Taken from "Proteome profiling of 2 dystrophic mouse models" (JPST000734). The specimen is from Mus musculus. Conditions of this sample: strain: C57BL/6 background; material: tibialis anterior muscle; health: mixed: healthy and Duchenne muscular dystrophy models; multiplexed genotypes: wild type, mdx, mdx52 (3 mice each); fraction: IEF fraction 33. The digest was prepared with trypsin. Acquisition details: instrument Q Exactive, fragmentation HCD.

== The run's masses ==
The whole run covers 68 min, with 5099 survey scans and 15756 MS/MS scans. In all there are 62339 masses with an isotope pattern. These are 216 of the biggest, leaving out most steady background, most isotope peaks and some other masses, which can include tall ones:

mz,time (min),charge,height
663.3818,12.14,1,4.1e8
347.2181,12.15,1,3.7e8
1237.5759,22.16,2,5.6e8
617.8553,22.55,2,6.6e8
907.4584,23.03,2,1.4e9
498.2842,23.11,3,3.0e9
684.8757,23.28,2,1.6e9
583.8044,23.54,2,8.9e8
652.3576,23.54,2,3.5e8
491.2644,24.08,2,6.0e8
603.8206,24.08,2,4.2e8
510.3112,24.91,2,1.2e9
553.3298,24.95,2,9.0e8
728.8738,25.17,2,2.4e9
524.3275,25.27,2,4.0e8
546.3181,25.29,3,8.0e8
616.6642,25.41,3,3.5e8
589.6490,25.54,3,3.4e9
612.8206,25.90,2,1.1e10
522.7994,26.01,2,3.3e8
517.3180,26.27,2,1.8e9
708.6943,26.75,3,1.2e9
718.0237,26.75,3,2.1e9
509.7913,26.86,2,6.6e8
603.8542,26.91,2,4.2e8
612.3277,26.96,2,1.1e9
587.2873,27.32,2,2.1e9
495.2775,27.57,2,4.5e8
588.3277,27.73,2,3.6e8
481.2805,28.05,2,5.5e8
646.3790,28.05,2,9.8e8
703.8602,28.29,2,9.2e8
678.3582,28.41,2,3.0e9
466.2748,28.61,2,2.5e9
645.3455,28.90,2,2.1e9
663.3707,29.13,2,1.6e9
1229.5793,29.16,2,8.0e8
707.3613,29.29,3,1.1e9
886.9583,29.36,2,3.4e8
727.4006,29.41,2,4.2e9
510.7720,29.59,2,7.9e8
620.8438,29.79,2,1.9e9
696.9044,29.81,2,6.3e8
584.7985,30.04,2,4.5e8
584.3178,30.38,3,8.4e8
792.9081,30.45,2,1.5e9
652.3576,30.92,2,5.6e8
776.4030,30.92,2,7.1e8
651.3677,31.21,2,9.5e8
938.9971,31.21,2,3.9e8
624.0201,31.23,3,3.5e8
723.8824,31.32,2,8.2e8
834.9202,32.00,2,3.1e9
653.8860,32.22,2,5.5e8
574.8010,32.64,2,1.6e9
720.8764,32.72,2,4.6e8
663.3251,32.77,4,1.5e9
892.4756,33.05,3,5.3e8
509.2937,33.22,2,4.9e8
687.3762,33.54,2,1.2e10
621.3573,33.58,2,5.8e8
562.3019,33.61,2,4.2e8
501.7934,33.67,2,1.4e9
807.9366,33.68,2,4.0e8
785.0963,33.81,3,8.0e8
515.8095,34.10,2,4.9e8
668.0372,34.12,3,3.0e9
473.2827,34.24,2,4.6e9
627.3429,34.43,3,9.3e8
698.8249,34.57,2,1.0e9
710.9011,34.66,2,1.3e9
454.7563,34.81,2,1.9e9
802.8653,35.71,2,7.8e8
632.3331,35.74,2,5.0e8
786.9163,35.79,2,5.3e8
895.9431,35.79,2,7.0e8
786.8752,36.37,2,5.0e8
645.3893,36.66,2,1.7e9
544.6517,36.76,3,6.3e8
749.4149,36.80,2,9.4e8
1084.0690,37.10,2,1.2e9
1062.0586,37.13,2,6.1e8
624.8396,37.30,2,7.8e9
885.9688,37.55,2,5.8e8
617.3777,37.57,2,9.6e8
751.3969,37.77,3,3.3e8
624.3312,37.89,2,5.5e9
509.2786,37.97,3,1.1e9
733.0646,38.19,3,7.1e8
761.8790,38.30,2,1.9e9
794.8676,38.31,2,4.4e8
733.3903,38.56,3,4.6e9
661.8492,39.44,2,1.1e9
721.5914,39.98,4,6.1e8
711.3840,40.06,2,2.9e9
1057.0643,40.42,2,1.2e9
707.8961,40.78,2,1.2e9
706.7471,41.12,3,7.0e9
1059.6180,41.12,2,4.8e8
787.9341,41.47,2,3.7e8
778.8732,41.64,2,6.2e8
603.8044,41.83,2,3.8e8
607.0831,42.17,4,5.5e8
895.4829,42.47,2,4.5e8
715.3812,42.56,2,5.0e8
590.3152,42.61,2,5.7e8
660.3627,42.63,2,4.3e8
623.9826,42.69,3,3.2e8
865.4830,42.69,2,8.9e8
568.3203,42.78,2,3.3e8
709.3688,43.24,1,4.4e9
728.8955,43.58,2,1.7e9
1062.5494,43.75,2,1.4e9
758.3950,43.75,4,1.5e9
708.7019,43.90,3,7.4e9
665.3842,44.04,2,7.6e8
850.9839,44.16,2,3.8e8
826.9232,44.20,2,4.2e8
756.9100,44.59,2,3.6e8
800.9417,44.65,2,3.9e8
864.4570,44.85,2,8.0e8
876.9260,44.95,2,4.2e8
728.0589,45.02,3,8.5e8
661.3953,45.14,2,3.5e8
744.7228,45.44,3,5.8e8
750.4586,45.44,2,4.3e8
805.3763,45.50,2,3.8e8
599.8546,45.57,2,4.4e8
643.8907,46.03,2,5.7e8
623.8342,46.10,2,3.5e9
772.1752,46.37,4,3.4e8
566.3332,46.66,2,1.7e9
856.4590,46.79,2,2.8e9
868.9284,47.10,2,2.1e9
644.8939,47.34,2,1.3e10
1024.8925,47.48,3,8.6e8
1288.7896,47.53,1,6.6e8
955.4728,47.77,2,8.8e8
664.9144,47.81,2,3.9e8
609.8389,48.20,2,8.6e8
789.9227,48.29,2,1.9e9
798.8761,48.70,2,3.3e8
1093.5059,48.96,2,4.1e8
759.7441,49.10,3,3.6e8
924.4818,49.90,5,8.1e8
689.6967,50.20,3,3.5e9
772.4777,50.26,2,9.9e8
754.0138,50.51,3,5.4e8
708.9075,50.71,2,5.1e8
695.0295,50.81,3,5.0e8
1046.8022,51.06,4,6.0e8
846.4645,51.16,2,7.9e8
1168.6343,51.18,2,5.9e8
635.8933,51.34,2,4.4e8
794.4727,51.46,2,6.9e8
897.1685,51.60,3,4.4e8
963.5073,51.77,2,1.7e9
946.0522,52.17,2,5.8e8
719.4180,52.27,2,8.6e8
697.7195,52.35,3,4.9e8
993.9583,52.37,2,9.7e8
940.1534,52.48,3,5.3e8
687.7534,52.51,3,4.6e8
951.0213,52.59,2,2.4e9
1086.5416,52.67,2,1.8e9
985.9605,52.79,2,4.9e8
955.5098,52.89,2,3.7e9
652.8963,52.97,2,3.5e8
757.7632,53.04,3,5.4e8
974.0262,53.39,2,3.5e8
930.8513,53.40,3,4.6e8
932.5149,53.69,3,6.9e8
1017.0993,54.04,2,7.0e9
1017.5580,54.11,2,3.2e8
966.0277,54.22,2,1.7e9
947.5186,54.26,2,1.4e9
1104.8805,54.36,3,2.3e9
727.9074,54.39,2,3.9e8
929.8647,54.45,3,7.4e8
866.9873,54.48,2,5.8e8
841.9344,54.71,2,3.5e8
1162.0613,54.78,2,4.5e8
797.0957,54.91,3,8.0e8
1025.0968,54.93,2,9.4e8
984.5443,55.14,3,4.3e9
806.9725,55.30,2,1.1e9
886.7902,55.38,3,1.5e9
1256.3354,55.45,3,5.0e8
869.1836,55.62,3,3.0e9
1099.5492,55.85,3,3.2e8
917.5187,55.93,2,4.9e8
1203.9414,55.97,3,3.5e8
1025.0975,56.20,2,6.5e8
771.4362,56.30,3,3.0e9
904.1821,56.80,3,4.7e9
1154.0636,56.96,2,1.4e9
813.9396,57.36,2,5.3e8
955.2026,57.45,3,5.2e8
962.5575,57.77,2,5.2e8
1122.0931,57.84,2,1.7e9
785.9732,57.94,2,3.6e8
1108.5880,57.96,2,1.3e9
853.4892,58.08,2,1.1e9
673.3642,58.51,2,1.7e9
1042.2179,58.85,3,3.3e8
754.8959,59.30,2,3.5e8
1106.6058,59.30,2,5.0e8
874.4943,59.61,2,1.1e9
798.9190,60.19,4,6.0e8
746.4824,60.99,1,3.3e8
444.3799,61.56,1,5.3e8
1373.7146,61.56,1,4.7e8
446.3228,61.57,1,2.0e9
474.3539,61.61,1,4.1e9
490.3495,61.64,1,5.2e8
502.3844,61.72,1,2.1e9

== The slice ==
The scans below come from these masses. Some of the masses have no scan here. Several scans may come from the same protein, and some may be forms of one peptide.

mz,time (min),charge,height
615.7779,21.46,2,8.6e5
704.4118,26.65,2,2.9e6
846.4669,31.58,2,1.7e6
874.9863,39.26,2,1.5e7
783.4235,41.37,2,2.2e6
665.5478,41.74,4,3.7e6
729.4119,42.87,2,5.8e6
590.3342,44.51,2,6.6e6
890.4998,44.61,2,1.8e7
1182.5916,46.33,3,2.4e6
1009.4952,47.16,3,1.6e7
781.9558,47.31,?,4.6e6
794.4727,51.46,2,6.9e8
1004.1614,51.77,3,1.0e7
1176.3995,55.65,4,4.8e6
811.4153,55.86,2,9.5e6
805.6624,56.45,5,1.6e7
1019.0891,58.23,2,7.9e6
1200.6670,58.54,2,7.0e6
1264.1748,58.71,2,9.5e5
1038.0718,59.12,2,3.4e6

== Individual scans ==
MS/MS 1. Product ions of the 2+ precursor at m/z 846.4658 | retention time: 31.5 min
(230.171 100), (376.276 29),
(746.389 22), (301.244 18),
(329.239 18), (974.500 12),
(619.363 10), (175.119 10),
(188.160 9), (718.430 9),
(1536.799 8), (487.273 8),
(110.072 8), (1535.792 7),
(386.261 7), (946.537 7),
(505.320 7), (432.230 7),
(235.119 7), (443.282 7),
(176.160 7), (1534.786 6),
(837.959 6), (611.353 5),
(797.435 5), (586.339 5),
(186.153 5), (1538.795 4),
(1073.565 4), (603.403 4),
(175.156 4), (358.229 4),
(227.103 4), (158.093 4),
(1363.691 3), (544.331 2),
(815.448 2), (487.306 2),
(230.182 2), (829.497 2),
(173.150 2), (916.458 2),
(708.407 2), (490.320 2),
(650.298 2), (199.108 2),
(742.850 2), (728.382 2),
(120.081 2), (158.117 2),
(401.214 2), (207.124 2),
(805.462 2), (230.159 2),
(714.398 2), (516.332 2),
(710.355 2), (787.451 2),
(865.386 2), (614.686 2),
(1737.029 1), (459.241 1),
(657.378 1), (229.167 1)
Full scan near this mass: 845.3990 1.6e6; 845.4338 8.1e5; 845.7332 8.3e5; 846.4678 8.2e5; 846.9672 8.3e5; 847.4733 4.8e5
Peak labels:
376.276  y(1)
505.320  y(2)
619.363  y(3)
718.430  y(4)
946.537  y(6)
1363.691  y(11)
329.239  b(1)
386.261  b(2)
443.282  b(3)
544.331  b(4)
746.389  b(6)
974.500  b(8)
1073.565  b(9)
487.306  y(2)-H2O
728.382  b(6)-H2O
301.244  a(1)
516.332  a(4)
837.959  prec-NH3 2+
230.171  cleaved tag
Interpretation: [TMT6plex]-VGGTSDVEVNEK[TMT6plex], confident, 99%

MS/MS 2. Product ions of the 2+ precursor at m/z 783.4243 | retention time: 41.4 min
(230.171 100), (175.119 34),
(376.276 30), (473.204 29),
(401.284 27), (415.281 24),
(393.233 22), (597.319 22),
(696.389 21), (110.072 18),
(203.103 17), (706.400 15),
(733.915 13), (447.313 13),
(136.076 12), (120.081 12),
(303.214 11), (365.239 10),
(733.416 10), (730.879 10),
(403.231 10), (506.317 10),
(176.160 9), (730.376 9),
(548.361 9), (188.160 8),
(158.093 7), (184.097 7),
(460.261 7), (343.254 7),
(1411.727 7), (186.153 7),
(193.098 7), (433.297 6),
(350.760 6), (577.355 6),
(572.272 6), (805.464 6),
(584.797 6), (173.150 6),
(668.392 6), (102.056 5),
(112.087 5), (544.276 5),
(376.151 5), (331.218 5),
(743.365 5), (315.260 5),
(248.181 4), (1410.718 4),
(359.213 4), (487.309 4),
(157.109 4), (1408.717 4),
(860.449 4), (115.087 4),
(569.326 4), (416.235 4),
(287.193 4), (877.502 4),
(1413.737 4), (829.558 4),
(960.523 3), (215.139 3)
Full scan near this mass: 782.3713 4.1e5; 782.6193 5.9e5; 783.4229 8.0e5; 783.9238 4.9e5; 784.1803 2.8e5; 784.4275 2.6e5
Peak labels:
175.119  y(1)
403.231  y(2)
860.449  y(7)
393.233  b(1)
506.317  b(2)
577.355  b(3)
706.400  b(4)
805.464  b(5)
157.109  y(1)-H2O
158.093  y(1)-NH3
572.272  y(4)-NH3
743.365  y(6)-H2O
365.239  a(1)
102.056  imm(E)
112.087  imm(R-NH3)
136.076  imm(Y)
230.171  cleaved tag
Interpretation: [TMT6plex]-YLAEVATGEK[Succinyl]R, fairly confident, 85%

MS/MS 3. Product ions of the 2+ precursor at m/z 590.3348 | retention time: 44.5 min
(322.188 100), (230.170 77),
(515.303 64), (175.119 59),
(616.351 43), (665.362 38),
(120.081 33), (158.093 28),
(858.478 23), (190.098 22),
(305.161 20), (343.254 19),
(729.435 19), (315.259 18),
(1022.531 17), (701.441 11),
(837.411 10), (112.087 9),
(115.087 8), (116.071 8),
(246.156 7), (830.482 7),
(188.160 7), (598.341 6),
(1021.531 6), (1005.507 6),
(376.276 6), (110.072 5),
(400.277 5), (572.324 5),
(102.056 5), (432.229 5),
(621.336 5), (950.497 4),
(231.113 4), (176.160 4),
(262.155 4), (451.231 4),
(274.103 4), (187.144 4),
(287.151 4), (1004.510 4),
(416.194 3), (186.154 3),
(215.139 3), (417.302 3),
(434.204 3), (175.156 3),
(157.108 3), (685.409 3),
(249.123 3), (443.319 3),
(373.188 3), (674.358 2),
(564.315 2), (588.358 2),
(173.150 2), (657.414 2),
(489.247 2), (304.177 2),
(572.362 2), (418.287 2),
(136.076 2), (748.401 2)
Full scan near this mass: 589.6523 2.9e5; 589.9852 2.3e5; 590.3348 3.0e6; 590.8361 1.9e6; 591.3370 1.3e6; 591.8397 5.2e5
Peak labels:
175.119  y(1)
322.188  y(2)
451.231  y(3)
564.315  y(4)
665.362  y(5)
837.411  y(7)
343.254  b(1)
400.277  b(2)
515.303  b(3)
616.351  b(4)
729.435  b(5)
858.478  b(6)
157.108  y(1)-H2O
158.093  y(1)-NH3
304.177  y(2)-H2O
305.161  y(2)-NH3
434.204  y(3)-NH3
598.341  b(4)-H2O
315.259  a(1)
588.358  a(4)
701.441  a(5)
830.482  a(6)
187.144  internal-TI-CO
215.139  internal-TI
274.103  internal-GDT
102.056  imm(E)
112.087  imm(R-NH3)
120.081  imm(F)
230.170  cleaved tag
Interpretation: [TMT6plex]-IGDTIEFR, confident, 99%

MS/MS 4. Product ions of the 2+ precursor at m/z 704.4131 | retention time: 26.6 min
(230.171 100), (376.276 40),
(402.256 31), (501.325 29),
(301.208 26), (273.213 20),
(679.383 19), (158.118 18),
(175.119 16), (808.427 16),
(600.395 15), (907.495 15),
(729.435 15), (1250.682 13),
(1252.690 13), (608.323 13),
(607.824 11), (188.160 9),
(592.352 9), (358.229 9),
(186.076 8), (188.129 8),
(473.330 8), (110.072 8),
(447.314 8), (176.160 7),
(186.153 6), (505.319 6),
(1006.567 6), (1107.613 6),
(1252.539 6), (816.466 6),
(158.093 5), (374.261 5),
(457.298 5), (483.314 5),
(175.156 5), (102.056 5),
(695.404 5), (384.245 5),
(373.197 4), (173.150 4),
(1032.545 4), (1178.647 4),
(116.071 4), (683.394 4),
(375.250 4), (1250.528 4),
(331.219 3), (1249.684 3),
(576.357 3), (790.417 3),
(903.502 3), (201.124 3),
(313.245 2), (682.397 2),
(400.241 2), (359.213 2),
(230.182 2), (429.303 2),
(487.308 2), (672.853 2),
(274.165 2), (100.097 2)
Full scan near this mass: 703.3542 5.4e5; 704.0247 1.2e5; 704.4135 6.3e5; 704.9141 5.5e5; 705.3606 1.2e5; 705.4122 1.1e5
Peak labels:
376.276  y(1)
505.319  y(2)
592.352  y(3)
679.383  y(4)
808.427  y(5)
907.495  y(6)
1006.567  y(7)
1107.613  y(8)
301.208  b(1)
402.256  b(2)
501.325  b(3)
600.395  b(4)
729.435  b(5)
816.466  b(6)
903.502  b(7)
1032.545  b(8)
487.308  y(2)-H2O
790.417  y(5)-H2O
384.245  b(2)-H2O
483.314  b(3)-H2O
273.213  a(1)
374.261  a(2)
473.330  a(3)
695.404  prec-H2O 2+
201.124  internal-TV
102.056  imm(E)
230.171  cleaved tag
Interpretation: [TMT6plex]-ATVVESSEK[TMT6plex], confident, 99%

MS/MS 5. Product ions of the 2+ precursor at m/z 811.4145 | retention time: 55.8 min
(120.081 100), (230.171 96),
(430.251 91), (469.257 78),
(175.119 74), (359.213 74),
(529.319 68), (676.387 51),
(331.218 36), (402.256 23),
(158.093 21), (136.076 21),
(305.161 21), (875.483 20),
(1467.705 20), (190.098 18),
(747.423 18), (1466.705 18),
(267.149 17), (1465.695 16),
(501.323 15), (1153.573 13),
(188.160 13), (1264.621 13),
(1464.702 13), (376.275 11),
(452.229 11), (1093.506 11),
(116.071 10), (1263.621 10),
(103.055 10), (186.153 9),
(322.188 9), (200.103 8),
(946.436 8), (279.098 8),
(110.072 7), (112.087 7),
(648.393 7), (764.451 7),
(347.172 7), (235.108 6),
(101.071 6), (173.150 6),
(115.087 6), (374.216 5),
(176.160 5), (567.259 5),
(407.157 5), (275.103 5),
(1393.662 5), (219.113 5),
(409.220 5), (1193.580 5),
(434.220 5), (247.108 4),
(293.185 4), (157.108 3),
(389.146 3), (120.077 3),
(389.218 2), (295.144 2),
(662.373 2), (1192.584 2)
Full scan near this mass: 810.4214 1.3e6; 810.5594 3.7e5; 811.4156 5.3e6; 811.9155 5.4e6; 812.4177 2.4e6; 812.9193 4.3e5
Peak labels:
175.119  y(1)
322.188  y(2)
469.257  y(3)
946.436  y(7)
1093.506  y(8)
1192.584  y(9)
1263.621  y(10)
359.213  b(1)
430.251  b(2)
529.319  b(3)
676.387  b(4)
747.423  b(5)
875.483  b(6)
1153.573  b(8)
157.108  y(1)-H2O
158.093  y(1)-NH3
305.161  y(2)-NH3
452.229  y(3)-NH3
567.259  y(4)-NH3
331.218  a(1)
402.256  a(2)
501.323  a(3)
648.393  a(4)
200.103  internal-AQ
219.113  internal-FA
267.149  internal-FF-CO
279.098  internal-YD
295.144  internal-FF
347.172  internal-FAQ
389.218  internal-AVFA
407.157  internal-QYD
101.071  imm(Q)
112.087  imm(R-NH3)
120.081  imm(F)
136.076  imm(Y)
230.171  cleaved tag
1264.621  y(10) isotope
Interpretation: [TMT6plex]-EAVFAQYDFFR, confident, 99%

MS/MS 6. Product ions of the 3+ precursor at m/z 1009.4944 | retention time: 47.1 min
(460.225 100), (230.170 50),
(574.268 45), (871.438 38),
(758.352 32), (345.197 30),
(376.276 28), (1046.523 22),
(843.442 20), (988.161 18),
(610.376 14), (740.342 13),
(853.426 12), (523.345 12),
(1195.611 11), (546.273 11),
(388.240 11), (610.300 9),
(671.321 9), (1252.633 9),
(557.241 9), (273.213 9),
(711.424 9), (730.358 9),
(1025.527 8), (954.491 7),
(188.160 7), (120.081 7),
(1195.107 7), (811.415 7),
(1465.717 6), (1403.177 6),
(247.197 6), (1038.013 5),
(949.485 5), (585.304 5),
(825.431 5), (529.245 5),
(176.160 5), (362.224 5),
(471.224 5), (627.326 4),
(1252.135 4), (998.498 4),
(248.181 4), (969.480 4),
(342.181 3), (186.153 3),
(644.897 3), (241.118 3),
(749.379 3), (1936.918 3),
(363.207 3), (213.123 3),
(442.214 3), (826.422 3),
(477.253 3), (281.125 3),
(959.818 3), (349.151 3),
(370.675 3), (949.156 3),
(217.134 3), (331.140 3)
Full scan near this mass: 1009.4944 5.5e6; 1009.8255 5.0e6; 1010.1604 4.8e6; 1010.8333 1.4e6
Peak labels:
376.276  y(1)
523.345  y(2)
610.376  y(3)
711.424  y(4)
345.197  b(1)
460.225  b(2)
574.268  b(3)
671.321  b(4)
758.352  b(5)
871.438  b(6)
749.379  b(11) 2+
969.480  b(15) 2+
954.491  y(6)-CH4SO
1025.527  y(7)-CH4SO
1465.717  y(11)-CH4SO
442.214  b(2)-H2O
557.241  b(3)-NH3
740.342  b(5)-H2O
853.426  b(6)-H2O
546.273  a(3)
730.358  a(5)
843.442  a(6)
988.161  prec-CH4SO 3+
342.181  internal-PPF
471.224  internal-PPFE
627.326  internal-PPFER
120.081  imm(F)
230.170  cleaved tag
Interpretation: [TMT6plex]-DDNPSLPPFERPEAE[Methyl]AM[Oxidation]C[Carbamidomethyl]TSFK[TMT6plex], tentative, 45%; alternatively [TMT6plex]-DDNPSLPPFERPE[Methyl]AEAM[Oxidation]C[Carbamidomethyl]TSFK[TMT6plex], tentative, 40%
The fragments leave the site open.

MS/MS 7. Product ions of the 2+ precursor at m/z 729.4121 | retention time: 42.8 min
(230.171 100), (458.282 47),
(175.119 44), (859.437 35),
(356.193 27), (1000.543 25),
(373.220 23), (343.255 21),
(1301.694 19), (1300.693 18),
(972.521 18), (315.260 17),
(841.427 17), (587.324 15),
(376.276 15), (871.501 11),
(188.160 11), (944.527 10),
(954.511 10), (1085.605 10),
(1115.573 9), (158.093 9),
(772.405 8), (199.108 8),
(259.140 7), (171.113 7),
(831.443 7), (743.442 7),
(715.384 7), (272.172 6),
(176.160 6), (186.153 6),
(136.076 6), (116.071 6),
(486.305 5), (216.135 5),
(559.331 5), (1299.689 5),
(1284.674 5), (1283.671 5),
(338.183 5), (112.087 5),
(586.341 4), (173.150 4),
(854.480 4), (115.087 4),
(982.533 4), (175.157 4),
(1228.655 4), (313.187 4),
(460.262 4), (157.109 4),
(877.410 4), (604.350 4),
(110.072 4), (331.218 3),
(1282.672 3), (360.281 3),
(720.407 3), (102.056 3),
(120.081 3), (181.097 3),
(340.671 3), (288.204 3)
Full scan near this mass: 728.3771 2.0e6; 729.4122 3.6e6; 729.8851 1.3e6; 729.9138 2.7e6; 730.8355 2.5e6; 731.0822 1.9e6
Peak labels:
175.119  y(1)
373.220  y(3)
486.305  y(4)
743.442  y(7)
871.501  y(8)
1000.543  y(9)
1115.573  y(10)
343.255  b(1)
458.282  b(2)
587.324  b(3)
715.384  b(4)
772.405  b(5)
859.437  b(6)
972.521  b(7)
1085.605  b(8)
157.109  y(1)-H2O
158.093  y(1)-NH3
259.140  y(2)-NH3
356.193  y(3)-NH3
854.480  y(8)-NH3
982.533  y(9)-H2O
841.427  b(6)-H2O
954.511  b(7)-H2O
315.260  a(1)
559.331  a(3)
831.443  a(6)
944.527  a(7)
720.407  prec-H2O 2+
171.113  internal-PT-CO
181.097  internal-PT-H2O
199.108  internal-PT
102.056  imm(E)
112.087  imm(R-NH3)
230.171  cleaved tag
Interpretation: [TMT6plex]-LDEQGSIIPTR, confident, 99%

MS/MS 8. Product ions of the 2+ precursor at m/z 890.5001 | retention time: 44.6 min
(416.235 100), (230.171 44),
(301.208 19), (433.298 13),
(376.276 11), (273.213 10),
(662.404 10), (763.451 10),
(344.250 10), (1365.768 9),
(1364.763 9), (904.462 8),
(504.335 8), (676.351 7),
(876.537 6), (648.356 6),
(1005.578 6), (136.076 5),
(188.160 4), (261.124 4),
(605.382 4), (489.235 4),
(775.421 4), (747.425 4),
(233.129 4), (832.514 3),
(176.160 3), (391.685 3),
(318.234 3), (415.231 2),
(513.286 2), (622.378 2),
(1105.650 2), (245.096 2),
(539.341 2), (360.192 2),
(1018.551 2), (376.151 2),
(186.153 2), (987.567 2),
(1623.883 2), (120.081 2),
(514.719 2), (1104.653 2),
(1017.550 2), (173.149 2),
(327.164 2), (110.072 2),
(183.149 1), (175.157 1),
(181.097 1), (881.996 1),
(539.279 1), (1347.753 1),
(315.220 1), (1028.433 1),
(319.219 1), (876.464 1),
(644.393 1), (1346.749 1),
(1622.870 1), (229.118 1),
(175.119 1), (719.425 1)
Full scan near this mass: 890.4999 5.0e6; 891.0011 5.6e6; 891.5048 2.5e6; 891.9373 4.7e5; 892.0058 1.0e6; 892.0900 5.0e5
Peak labels:
376.276  y(1)
433.298  y(2)
504.335  y(3)
605.382  y(4)
662.404  y(5)
763.451  y(6)
876.537  y(7)
1005.578  y(8)
1104.653  y(9)
1364.763  y(11)
301.208  b(1)
416.235  b(2)
513.286  b(3)
676.351  b(4)
775.421  b(5)
904.462  b(6)
1017.550  b(7)
644.393  y(5)-H2O
987.567  y(8)-H2O
1346.749  y(11)-H2O
273.213  a(1)
648.356  a(4)
747.425  a(5)
876.464  a(6)
229.118  internal-VE
233.129  internal-PY-CO
261.124  internal-PY
360.192  internal-PYV
376.151  internal-DPY
489.235  internal-PYVE
136.076  imm(Y)
230.171  cleaved tag
1018.551  b(7) isotope
1105.650  y(9) isotope
1347.753  y(11)-H2O isotope
1365.768  y(11) isotope
Interpretation: [TMT6plex]-ADPYVEITGTAGK[TMT6plex], confident, 99%

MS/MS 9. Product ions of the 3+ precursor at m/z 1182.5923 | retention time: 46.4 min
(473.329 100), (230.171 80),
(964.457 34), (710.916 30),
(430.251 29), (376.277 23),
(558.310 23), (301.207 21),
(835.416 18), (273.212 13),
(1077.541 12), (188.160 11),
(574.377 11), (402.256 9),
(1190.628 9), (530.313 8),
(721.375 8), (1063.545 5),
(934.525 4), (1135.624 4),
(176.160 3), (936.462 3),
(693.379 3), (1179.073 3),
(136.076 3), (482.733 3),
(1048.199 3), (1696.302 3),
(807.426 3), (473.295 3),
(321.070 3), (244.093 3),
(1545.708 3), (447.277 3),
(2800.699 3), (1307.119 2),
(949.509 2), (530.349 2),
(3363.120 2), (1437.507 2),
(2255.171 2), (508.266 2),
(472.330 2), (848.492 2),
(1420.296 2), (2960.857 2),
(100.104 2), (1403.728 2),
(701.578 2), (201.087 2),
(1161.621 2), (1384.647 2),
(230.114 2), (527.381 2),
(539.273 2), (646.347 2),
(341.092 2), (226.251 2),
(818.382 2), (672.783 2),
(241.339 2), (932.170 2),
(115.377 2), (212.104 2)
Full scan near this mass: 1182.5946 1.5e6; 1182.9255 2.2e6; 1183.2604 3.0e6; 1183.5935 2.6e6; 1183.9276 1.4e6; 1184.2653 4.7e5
Peak labels:
376.277  y(1)
473.329  y(2)
574.377  y(3)
934.525  y(6)
710.916  y(8) 2+
301.207  b(1)
430.251  b(2)
558.310  b(3)
721.375  b(4)
835.416  b(5)
964.457  b(6)
1077.541  b(7)
1190.628  b(8)
818.382  b(5)-NH3
273.212  a(1)
402.256  a(2)
530.313  a(3)
693.379  a(4)
807.426  a(5)
936.462  a(6)
201.087  internal-AE
212.104  internal-TQ-H2O
230.114  internal-TQ
244.093  internal-NE
321.070  internal-C[Carbamidomethyl]C[Carbamidomethyl]
473.295  internal-DK[TMT6plex]
136.076  imm(Y)
230.171  cleaved tag
Interpretation: [TMT6plex]-AEQYNEILTQC[Carbamidomethyl]C[Carbamidomethyl]AEADK[TMT6plex]ESC[Carbamidomethyl]LTPK[TMT6plex], confident, 99%

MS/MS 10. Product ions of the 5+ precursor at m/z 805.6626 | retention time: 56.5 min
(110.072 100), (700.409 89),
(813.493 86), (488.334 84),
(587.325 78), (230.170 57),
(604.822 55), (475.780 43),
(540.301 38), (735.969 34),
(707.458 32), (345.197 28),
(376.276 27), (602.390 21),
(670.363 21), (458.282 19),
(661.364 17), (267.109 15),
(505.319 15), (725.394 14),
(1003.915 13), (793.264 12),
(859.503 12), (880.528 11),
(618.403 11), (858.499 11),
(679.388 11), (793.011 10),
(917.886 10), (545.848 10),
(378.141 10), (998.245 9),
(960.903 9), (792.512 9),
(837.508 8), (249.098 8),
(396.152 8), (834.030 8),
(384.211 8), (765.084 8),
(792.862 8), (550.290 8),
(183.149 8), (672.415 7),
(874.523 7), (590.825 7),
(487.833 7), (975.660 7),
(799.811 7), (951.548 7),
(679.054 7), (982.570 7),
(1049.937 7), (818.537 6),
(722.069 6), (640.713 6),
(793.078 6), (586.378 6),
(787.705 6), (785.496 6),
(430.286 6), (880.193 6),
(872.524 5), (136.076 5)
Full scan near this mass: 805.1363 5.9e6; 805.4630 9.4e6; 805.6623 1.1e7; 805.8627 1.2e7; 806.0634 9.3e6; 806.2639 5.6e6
Peak labels:
376.276  y(1)
505.319  y(2)
618.403  y(3)
975.660  y(4)
488.334  y(4) 2+
545.848  y(5) 2+
602.390  y(6) 2+
707.458  y(8) 2+
735.969  y(9) 2+
792.512  y(10) 2+
345.197  b(1)
458.282  b(2)
587.325  b(3)
700.409  b(4)
813.493  b(5)
475.780  b(6) 2+
540.301  b(7) 2+
604.822  b(8) 2+
661.364  b(9) 2+
725.394  b(10) 2+
640.713  b(12) 3+
679.054  b(13) 3+
722.069  b(14) 3+
765.084  b(15) 3+
430.286  a(2)
672.415  a(4)
785.496  a(5)
249.098  internal-HE-H2O
267.109  internal-HE
378.141  internal-HEE-H2O
396.152  internal-HEE
586.378  internal-LK[TMT6plex]D
110.072  imm(H)
230.170  cleaved tag
679.388  b(13) 3+ isotope
793.011  y(10) 2+ isotope
Interpretation: [TMT6plex]-DIEIIHEELQLK[TMT6plex]DEEM[Oxidation]IGPILDK[TMT6plex]LEK[TMT6plex] via the M+1 peak, confident, 99%

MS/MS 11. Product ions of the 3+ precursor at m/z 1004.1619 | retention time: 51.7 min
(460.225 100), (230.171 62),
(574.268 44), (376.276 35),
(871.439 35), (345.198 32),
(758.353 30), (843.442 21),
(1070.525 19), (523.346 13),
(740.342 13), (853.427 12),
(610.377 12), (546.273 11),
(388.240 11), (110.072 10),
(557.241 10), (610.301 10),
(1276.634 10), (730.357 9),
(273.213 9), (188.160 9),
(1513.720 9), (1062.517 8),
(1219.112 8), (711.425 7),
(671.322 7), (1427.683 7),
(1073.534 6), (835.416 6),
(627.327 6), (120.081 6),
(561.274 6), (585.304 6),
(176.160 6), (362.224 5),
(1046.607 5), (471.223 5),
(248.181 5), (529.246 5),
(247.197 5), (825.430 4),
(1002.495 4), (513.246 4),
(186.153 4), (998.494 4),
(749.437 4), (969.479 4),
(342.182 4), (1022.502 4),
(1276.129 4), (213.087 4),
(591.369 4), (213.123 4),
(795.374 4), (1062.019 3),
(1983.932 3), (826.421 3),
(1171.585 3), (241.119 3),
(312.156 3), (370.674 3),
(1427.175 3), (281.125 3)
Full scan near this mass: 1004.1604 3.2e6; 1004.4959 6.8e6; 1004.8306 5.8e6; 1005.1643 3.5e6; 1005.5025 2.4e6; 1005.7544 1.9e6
Peak labels:
376.276  y(1)
523.346  y(2)
610.377  y(3)
711.425  y(4)
1002.495  y(6)
1073.534  y(7)
1513.720  y(11)
835.416  y(12) 2+
1219.112  y(19) 2+
1276.129  y(20) 2+
345.198  b(1)
460.225  b(2)
574.268  b(3)
671.322  b(4)
758.353  b(5)
871.439  b(6)
969.479  b(15) 2+
1070.525  b(17) 2+
557.241  b(3)-NH3
740.342  b(5)-H2O
853.427  b(6)-H2O
546.273  a(3)
730.357  a(5)
843.442  a(6)
998.494  prec-NH3 3+
213.123  internal-PE[Methyl]-CO
241.119  internal-PE[Methyl]
312.156  internal-PE[Methyl]A
342.182  internal-PPF
471.223  internal-PPFE
627.327  internal-PPFER
120.081  imm(F)
230.171  cleaved tag
1276.634  y(20) 2+ isotope
Interpretation: [TMT6plex]-DDNPSLPPFERPE[Methyl]AEAMC[Carbamidomethyl]TSFK[TMT6plex], tentative, 45%; alternatively [TMT6plex]-DDNPSLPPFERPEAE[Methyl]AMC[Carbamidomethyl]TSFK[TMT6plex], tentative, 40%
The fragments leave the site open.

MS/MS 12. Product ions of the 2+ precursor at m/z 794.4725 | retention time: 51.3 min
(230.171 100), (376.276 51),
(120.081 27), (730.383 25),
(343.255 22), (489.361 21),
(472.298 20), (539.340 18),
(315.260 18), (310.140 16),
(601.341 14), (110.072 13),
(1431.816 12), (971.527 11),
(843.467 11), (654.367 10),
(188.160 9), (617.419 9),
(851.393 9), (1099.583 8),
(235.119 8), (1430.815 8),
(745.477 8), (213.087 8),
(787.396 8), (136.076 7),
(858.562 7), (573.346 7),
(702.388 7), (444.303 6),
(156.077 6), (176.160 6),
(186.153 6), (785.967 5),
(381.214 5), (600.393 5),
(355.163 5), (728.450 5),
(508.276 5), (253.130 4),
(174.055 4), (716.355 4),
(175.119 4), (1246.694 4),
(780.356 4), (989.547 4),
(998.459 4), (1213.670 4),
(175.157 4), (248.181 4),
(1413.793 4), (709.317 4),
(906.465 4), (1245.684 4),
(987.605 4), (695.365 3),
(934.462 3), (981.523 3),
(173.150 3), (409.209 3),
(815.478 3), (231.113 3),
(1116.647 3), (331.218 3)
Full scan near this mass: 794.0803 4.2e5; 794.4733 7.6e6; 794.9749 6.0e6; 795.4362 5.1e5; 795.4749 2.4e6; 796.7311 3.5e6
Peak labels:
376.276  y(1)
489.361  y(2)
617.419  y(3)
745.477  y(4)
858.562  y(5)
987.605  y(6)
1116.647  y(7)
1245.684  y(8)
343.255  b(1)
472.298  b(2)
601.341  b(3)
730.383  b(4)
843.467  b(5)
971.527  b(6)
1099.583  b(7)
600.393  y(3)-NH3
728.450  y(4)-NH3
315.260  a(1)
444.303  a(2)
573.346  a(3)
702.388  a(4)
785.967  prec-NH3 2+
230.171  cleaved tag
1246.694  y(8) isotope
Interpretation: [TMT6plex]-LEEELQQLK[TMT6plex], confident, 99%

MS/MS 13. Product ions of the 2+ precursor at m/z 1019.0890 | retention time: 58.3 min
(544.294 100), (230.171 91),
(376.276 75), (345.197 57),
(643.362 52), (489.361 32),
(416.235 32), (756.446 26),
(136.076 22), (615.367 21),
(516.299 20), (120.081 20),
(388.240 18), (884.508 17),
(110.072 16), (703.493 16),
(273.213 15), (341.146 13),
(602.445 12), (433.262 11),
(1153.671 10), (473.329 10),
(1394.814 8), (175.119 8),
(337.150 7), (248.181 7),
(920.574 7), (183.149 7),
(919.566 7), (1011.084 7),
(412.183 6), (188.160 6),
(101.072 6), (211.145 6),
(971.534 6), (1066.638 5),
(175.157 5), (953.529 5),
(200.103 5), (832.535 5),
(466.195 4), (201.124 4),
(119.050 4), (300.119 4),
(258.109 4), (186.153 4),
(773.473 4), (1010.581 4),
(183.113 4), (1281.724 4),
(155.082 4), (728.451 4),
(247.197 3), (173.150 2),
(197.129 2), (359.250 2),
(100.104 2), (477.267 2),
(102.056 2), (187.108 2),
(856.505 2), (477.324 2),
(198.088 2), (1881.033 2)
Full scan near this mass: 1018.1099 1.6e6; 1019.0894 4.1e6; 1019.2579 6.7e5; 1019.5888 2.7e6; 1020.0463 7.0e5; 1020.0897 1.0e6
Peak labels:
376.276  y(1)
489.361  y(2)
602.445  y(3)
703.493  y(4)
832.535  y(5)
919.566  y(6)
1066.638  y(7)
1153.671  y(8)
1281.724  y(9)
1394.814  y(10)
345.197  b(1)
416.235  b(2)
544.294  b(3)
643.362  b(4)
756.446  b(5)
884.508  b(6)
971.534  b(7)
359.250  y(1)-NH3
953.529  b(7)-H2O
388.240  a(2)
516.299  a(3)
615.367  a(4)
728.451  a(5)
856.505  a(6)
1010.581  prec-NH3 2+
200.103  internal-AQ
101.072  imm(Q)
102.056  imm(E)
120.081  imm(F)
230.171  cleaved tag
920.574  y(6) isotope
1011.084  prec-NH3 2+ isotope
Interpretation: [TMT6plex]-DAQVLQSFSETLLK[TMT6plex], confident, 99%

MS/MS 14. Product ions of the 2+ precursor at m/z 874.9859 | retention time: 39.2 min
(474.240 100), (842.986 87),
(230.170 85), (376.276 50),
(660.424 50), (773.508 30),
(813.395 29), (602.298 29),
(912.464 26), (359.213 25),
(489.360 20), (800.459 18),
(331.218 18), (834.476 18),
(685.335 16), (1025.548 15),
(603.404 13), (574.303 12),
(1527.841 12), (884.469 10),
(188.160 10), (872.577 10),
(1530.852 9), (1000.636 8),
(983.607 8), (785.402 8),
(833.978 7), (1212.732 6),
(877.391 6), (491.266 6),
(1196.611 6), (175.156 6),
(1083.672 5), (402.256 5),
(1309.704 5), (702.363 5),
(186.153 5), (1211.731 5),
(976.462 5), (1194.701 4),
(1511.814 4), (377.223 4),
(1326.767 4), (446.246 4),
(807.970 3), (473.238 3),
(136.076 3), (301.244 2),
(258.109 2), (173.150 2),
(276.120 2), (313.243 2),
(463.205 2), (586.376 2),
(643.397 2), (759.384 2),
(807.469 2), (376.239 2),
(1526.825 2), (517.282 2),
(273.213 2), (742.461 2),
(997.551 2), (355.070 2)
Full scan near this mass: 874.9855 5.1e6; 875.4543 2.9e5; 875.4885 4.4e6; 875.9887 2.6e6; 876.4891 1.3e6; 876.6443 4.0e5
Peak labels:
376.276  y(1)
489.360  y(2)
603.404  y(3)
660.424  y(4)
773.508  y(5)
872.577  y(6)
1000.636  y(7)
359.213  b(1)
474.240  b(2)
602.298  b(3)
877.391  b(5)
976.462  b(6)
586.376  y(3)-NH3
643.397  y(4)-NH3
983.607  y(7)-NH3
1083.672  y(8)-CH4SO
1211.731  y(9)-CH4SO
1326.767  y(10)-CH4SO
685.335  b(4)-CH4SO
813.395  b(5)-CH4SO
912.464  b(6)-CH4SO
1025.548  b(7)-CH4SO
1196.611  b(9)-CH4SO
1309.704  b(10)-CH4SO
331.218  a(1)
446.246  a(2)
574.303  a(3)
842.986  prec-CH4SO 2+
230.170  cleaved tag
1212.732  y(9)-CH4SO isotope
Interpretation: [TMT6plex]-EDQM[Oxidation]QVIGNLK[TMT6plex], confident, 99%

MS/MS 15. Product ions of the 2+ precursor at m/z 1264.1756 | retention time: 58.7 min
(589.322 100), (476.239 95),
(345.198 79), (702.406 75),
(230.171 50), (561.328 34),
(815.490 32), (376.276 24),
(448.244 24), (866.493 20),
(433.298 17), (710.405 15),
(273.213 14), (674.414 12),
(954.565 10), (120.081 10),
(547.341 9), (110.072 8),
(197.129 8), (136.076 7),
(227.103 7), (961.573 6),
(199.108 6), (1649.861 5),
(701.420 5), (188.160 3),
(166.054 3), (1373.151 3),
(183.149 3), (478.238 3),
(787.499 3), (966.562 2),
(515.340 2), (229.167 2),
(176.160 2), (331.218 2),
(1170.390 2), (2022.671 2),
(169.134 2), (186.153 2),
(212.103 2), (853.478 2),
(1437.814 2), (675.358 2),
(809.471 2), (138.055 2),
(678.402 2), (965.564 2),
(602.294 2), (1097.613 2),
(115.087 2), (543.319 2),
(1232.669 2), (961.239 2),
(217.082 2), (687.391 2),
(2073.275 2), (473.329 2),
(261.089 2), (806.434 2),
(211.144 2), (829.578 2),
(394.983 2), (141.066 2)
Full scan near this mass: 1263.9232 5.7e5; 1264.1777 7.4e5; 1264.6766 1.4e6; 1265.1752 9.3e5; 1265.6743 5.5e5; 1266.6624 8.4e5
Peak labels:
376.276  y(1)
433.298  y(2)
547.341  y(3)
710.405  y(4)
809.471  y(5)
866.493  y(6)
965.564  y(7)
345.198  b(1)
476.239  b(2)
589.322  b(3)
702.406  b(4)
815.490  b(5)
448.244  a(2)
561.328  a(3)
674.414  a(4)
787.499  a(5)
183.149  internal-LP-CO
199.108  internal-PE-CO
211.144  internal-LP
227.103  internal-PE
136.076  imm(Y)
230.171  cleaved tag
966.562  y(7) isotope
Interpretation: [TMT6plex]-DMIILPEM[Oxidation]VGSMVGVYNGK[TMT6plex], leaning, 80%; alternatively [TMT6plex]-DMIILPEMVGSM[Oxidation]VGVYNGK[TMT6plex], doubtful, 20%
The fragments leave the site open.

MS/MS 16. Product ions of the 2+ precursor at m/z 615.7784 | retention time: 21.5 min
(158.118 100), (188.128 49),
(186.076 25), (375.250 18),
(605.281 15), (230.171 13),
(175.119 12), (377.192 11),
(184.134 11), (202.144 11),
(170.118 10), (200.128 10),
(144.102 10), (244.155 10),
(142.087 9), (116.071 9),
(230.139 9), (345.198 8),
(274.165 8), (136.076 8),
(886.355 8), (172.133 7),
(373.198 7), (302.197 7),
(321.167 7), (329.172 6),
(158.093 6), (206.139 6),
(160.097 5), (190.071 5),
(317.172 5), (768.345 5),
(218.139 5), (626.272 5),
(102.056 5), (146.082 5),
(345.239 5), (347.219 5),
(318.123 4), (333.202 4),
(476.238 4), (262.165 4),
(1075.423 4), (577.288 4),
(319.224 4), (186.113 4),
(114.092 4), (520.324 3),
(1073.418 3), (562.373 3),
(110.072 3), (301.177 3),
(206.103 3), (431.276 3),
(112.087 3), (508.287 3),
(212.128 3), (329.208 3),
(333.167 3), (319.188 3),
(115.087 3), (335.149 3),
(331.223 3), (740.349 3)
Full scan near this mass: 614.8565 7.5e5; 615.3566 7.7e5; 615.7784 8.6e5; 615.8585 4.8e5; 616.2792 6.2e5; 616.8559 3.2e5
Peak labels:
175.119  y(1)
335.149  y(2)
626.272  y(4)
886.355  y(6)
345.198  b(1)
476.238  b(2)
605.281  b(3)
768.345  b(4)
158.093  y(1)-NH3
318.123  y(2)-NH3
577.288  a(3)
740.349  a(4)
102.056  imm(E)
112.087  imm(R-NH3)
136.076  imm(Y)
230.171  cleaved tag
Interpretation: [TMT6plex]-DMEYQC[Carbamidomethyl]R, confident, 99%

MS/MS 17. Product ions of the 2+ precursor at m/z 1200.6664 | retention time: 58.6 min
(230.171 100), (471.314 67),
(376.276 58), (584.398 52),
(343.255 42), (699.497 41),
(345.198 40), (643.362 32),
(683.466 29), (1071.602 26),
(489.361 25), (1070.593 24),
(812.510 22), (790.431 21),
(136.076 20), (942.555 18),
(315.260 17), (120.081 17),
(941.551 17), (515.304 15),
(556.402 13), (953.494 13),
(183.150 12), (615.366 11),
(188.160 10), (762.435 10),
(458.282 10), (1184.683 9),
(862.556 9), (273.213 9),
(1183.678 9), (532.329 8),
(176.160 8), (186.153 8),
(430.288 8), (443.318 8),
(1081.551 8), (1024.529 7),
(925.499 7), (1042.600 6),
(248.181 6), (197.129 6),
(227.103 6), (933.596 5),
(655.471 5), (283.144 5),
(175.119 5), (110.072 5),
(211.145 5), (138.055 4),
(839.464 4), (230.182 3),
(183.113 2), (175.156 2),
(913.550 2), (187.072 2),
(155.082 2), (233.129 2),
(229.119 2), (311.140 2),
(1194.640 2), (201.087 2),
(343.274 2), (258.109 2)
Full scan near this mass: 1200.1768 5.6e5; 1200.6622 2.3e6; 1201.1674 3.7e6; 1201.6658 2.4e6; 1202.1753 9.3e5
Peak labels:
376.276  y(1)
489.361  y(2)
699.497  y(4)
862.556  y(5)
933.596  y(6)
345.198  b(1)
458.282  b(2)
515.304  b(3)
643.362  b(4)
790.431  b(5)
953.494  b(6)
1024.529  b(7)
1081.551  b(8)
1194.640  b(9)
430.288  a(2)
615.366  a(4)
762.435  a(5)
925.499  a(6)
258.109  internal-GEA
120.081  imm(F)
136.076  imm(Y)
230.171  cleaved tag
Interpretation: [TMT6plex]-DLGQFYAGLSGEAYPIIK[TMT6plex], confident, 99%

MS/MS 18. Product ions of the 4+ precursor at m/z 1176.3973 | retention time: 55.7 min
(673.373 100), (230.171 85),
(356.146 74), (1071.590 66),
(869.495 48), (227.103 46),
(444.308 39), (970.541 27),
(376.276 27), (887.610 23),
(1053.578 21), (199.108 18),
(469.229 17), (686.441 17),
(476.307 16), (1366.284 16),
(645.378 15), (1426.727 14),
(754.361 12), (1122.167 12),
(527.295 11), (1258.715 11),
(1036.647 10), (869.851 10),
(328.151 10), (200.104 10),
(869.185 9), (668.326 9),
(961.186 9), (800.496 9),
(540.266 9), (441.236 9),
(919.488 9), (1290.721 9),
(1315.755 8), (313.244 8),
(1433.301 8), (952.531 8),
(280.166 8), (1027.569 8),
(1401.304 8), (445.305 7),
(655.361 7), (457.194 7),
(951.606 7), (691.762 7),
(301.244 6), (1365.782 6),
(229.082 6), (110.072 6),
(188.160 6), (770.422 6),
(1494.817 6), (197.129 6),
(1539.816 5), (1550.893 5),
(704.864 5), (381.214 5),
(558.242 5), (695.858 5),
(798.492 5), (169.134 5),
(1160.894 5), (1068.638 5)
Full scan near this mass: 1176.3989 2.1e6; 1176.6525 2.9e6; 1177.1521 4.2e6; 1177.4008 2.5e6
Peak labels:
376.276  y(1)
951.606  y(4)
476.307  y(4) 2+
1550.893  y(10)
1068.638  y(13) 2+
1290.721  y(18) 2+
1433.301  y(21) 2+
673.373  b(3)
770.422  b(4)
869.495  b(5)
970.541  b(6)
1071.590  b(7)
1426.727  b(10)
1539.816  b(11)
919.488  b(14) 2+
887.610  y(4)-CH4SO
444.308  y(4)-CH4SO 2+
1258.715  y(18)-CH4SO 2+
1401.304  y(21)-CH4SO 2+
655.361  b(3)-H2O
952.531  b(6)-H2O
1053.578  b(7)-H2O
527.295  b(7)-H2O 2+
704.864  b(10)-H2O 2+
645.378  a(3)
169.134  internal-PV-CO
197.129  internal-PV
199.108  internal-TP
200.104  internal-AQ
227.103  internal-PE
328.151  internal-TPE
356.146  internal-PEE
457.194  internal-TPEE
469.229  internal-PEEI
540.266  internal-PEEIA
668.326  internal-PEEIAQ
230.171  cleaved tag
Interpretation: [TMT6plex]-QSK[Succinyl]PVTTPEEIAQVATISANGDK[TMT6plex]DIGNIISDAM[Oxidation]K[TMT6plex]K[TMT6plex], tentative, 40%

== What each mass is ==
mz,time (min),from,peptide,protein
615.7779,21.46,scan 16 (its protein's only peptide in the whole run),[TMT6plex]-DMEYQC[Carbamidomethyl]R,Pecam1 (rests on one peptide)
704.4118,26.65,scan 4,[TMT6plex]-ATVVESSEK[TMT6plex],Ywhag
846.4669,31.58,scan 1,[TMT6plex]-VGGTSDVEVNEK[TMT6plex],Hspd1
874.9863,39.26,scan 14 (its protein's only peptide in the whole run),[TMT6plex]-EDQM[Oxidation]QVIGNLK[TMT6plex],Tln2 (rests on one peptide)
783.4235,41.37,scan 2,[TMT6plex]-YLAEVATGEK[Succinyl]R,Ywhag
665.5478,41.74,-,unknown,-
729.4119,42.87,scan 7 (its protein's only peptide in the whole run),[TMT6plex]-LDEQGSIIPTR,Anapc4 (rests on one peptide)
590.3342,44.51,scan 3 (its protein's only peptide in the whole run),[TMT6plex]-IGDTIEFR,Cyb5r3 (rests on one peptide)
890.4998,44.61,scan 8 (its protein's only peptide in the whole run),[TMT6plex]-ADPYVEITGTAGK[TMT6plex],Samhd1 (rests on one peptide)
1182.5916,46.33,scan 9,[TMT6plex]-AEQYNEILTQC[Carbamidomethyl]C[Carbamidomethyl]AEADK[TMT6plex]ESC[Carbamidomethyl]LTPK[TMT6plex],Alb
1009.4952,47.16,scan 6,[TMT6plex]-DDNPSLPPFERPEAE[Methyl]AM[Oxidation]C[Carbamidomethyl]TSFK[TMT6plex] (site uncertain),Alb
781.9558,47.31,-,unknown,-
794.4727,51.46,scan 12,[TMT6plex]-LEEELQQLK[TMT6plex],Ckap4
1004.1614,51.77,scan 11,[TMT6plex]-DDNPSLPPFERPE[Methyl]AEAMC[Carbamidomethyl]TSFK[TMT6plex] (site uncertain),Alb
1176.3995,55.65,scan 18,[TMT6plex]-QSK[Succinyl]PVTTPEEIAQVATISANGDK[TMT6plex]DIGNIISDAM[Oxidation]K[TMT6plex]K[TMT6plex] (only a guess),"Hspd1, if the peptide is right"
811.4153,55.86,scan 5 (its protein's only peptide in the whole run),[TMT6plex]-EAVFAQYDFFR,Tnxb (rests on one peptide)
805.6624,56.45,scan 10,[TMT6plex]-DIEIIHEELQLK[TMT6plex]DEEM[Oxidation]IGPILDK[TMT6plex]LEK[TMT6plex] via the M+1 peak,Ola1
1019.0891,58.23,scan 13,[TMT6plex]-DAQVLQSFSETLLK[TMT6plex],Tbcd
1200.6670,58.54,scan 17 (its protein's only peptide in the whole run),[TMT6plex]-DLGQFYAGLSGEAYPIIK[TMT6plex],Epm2aip1 (rests on one peptide)
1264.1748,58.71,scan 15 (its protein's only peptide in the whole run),[TMT6plex]-DMIILPEM[Oxidation]VGSMVGVYNGK[TMT6plex] (site uncertain),Rps15 (rests on one peptide)
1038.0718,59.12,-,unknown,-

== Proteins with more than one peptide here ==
- Scans 2 and 4: 2 peptides of 14-3-3 protein gamma (Ywhag, P61982). These scans cover residues 133-152 of its 247 residues.
- Scans 6, 9 and 11: 2 peptides of Albumin (Alb, P07724). These scans cover residues 131-152 and 182-205 of its 608 residues.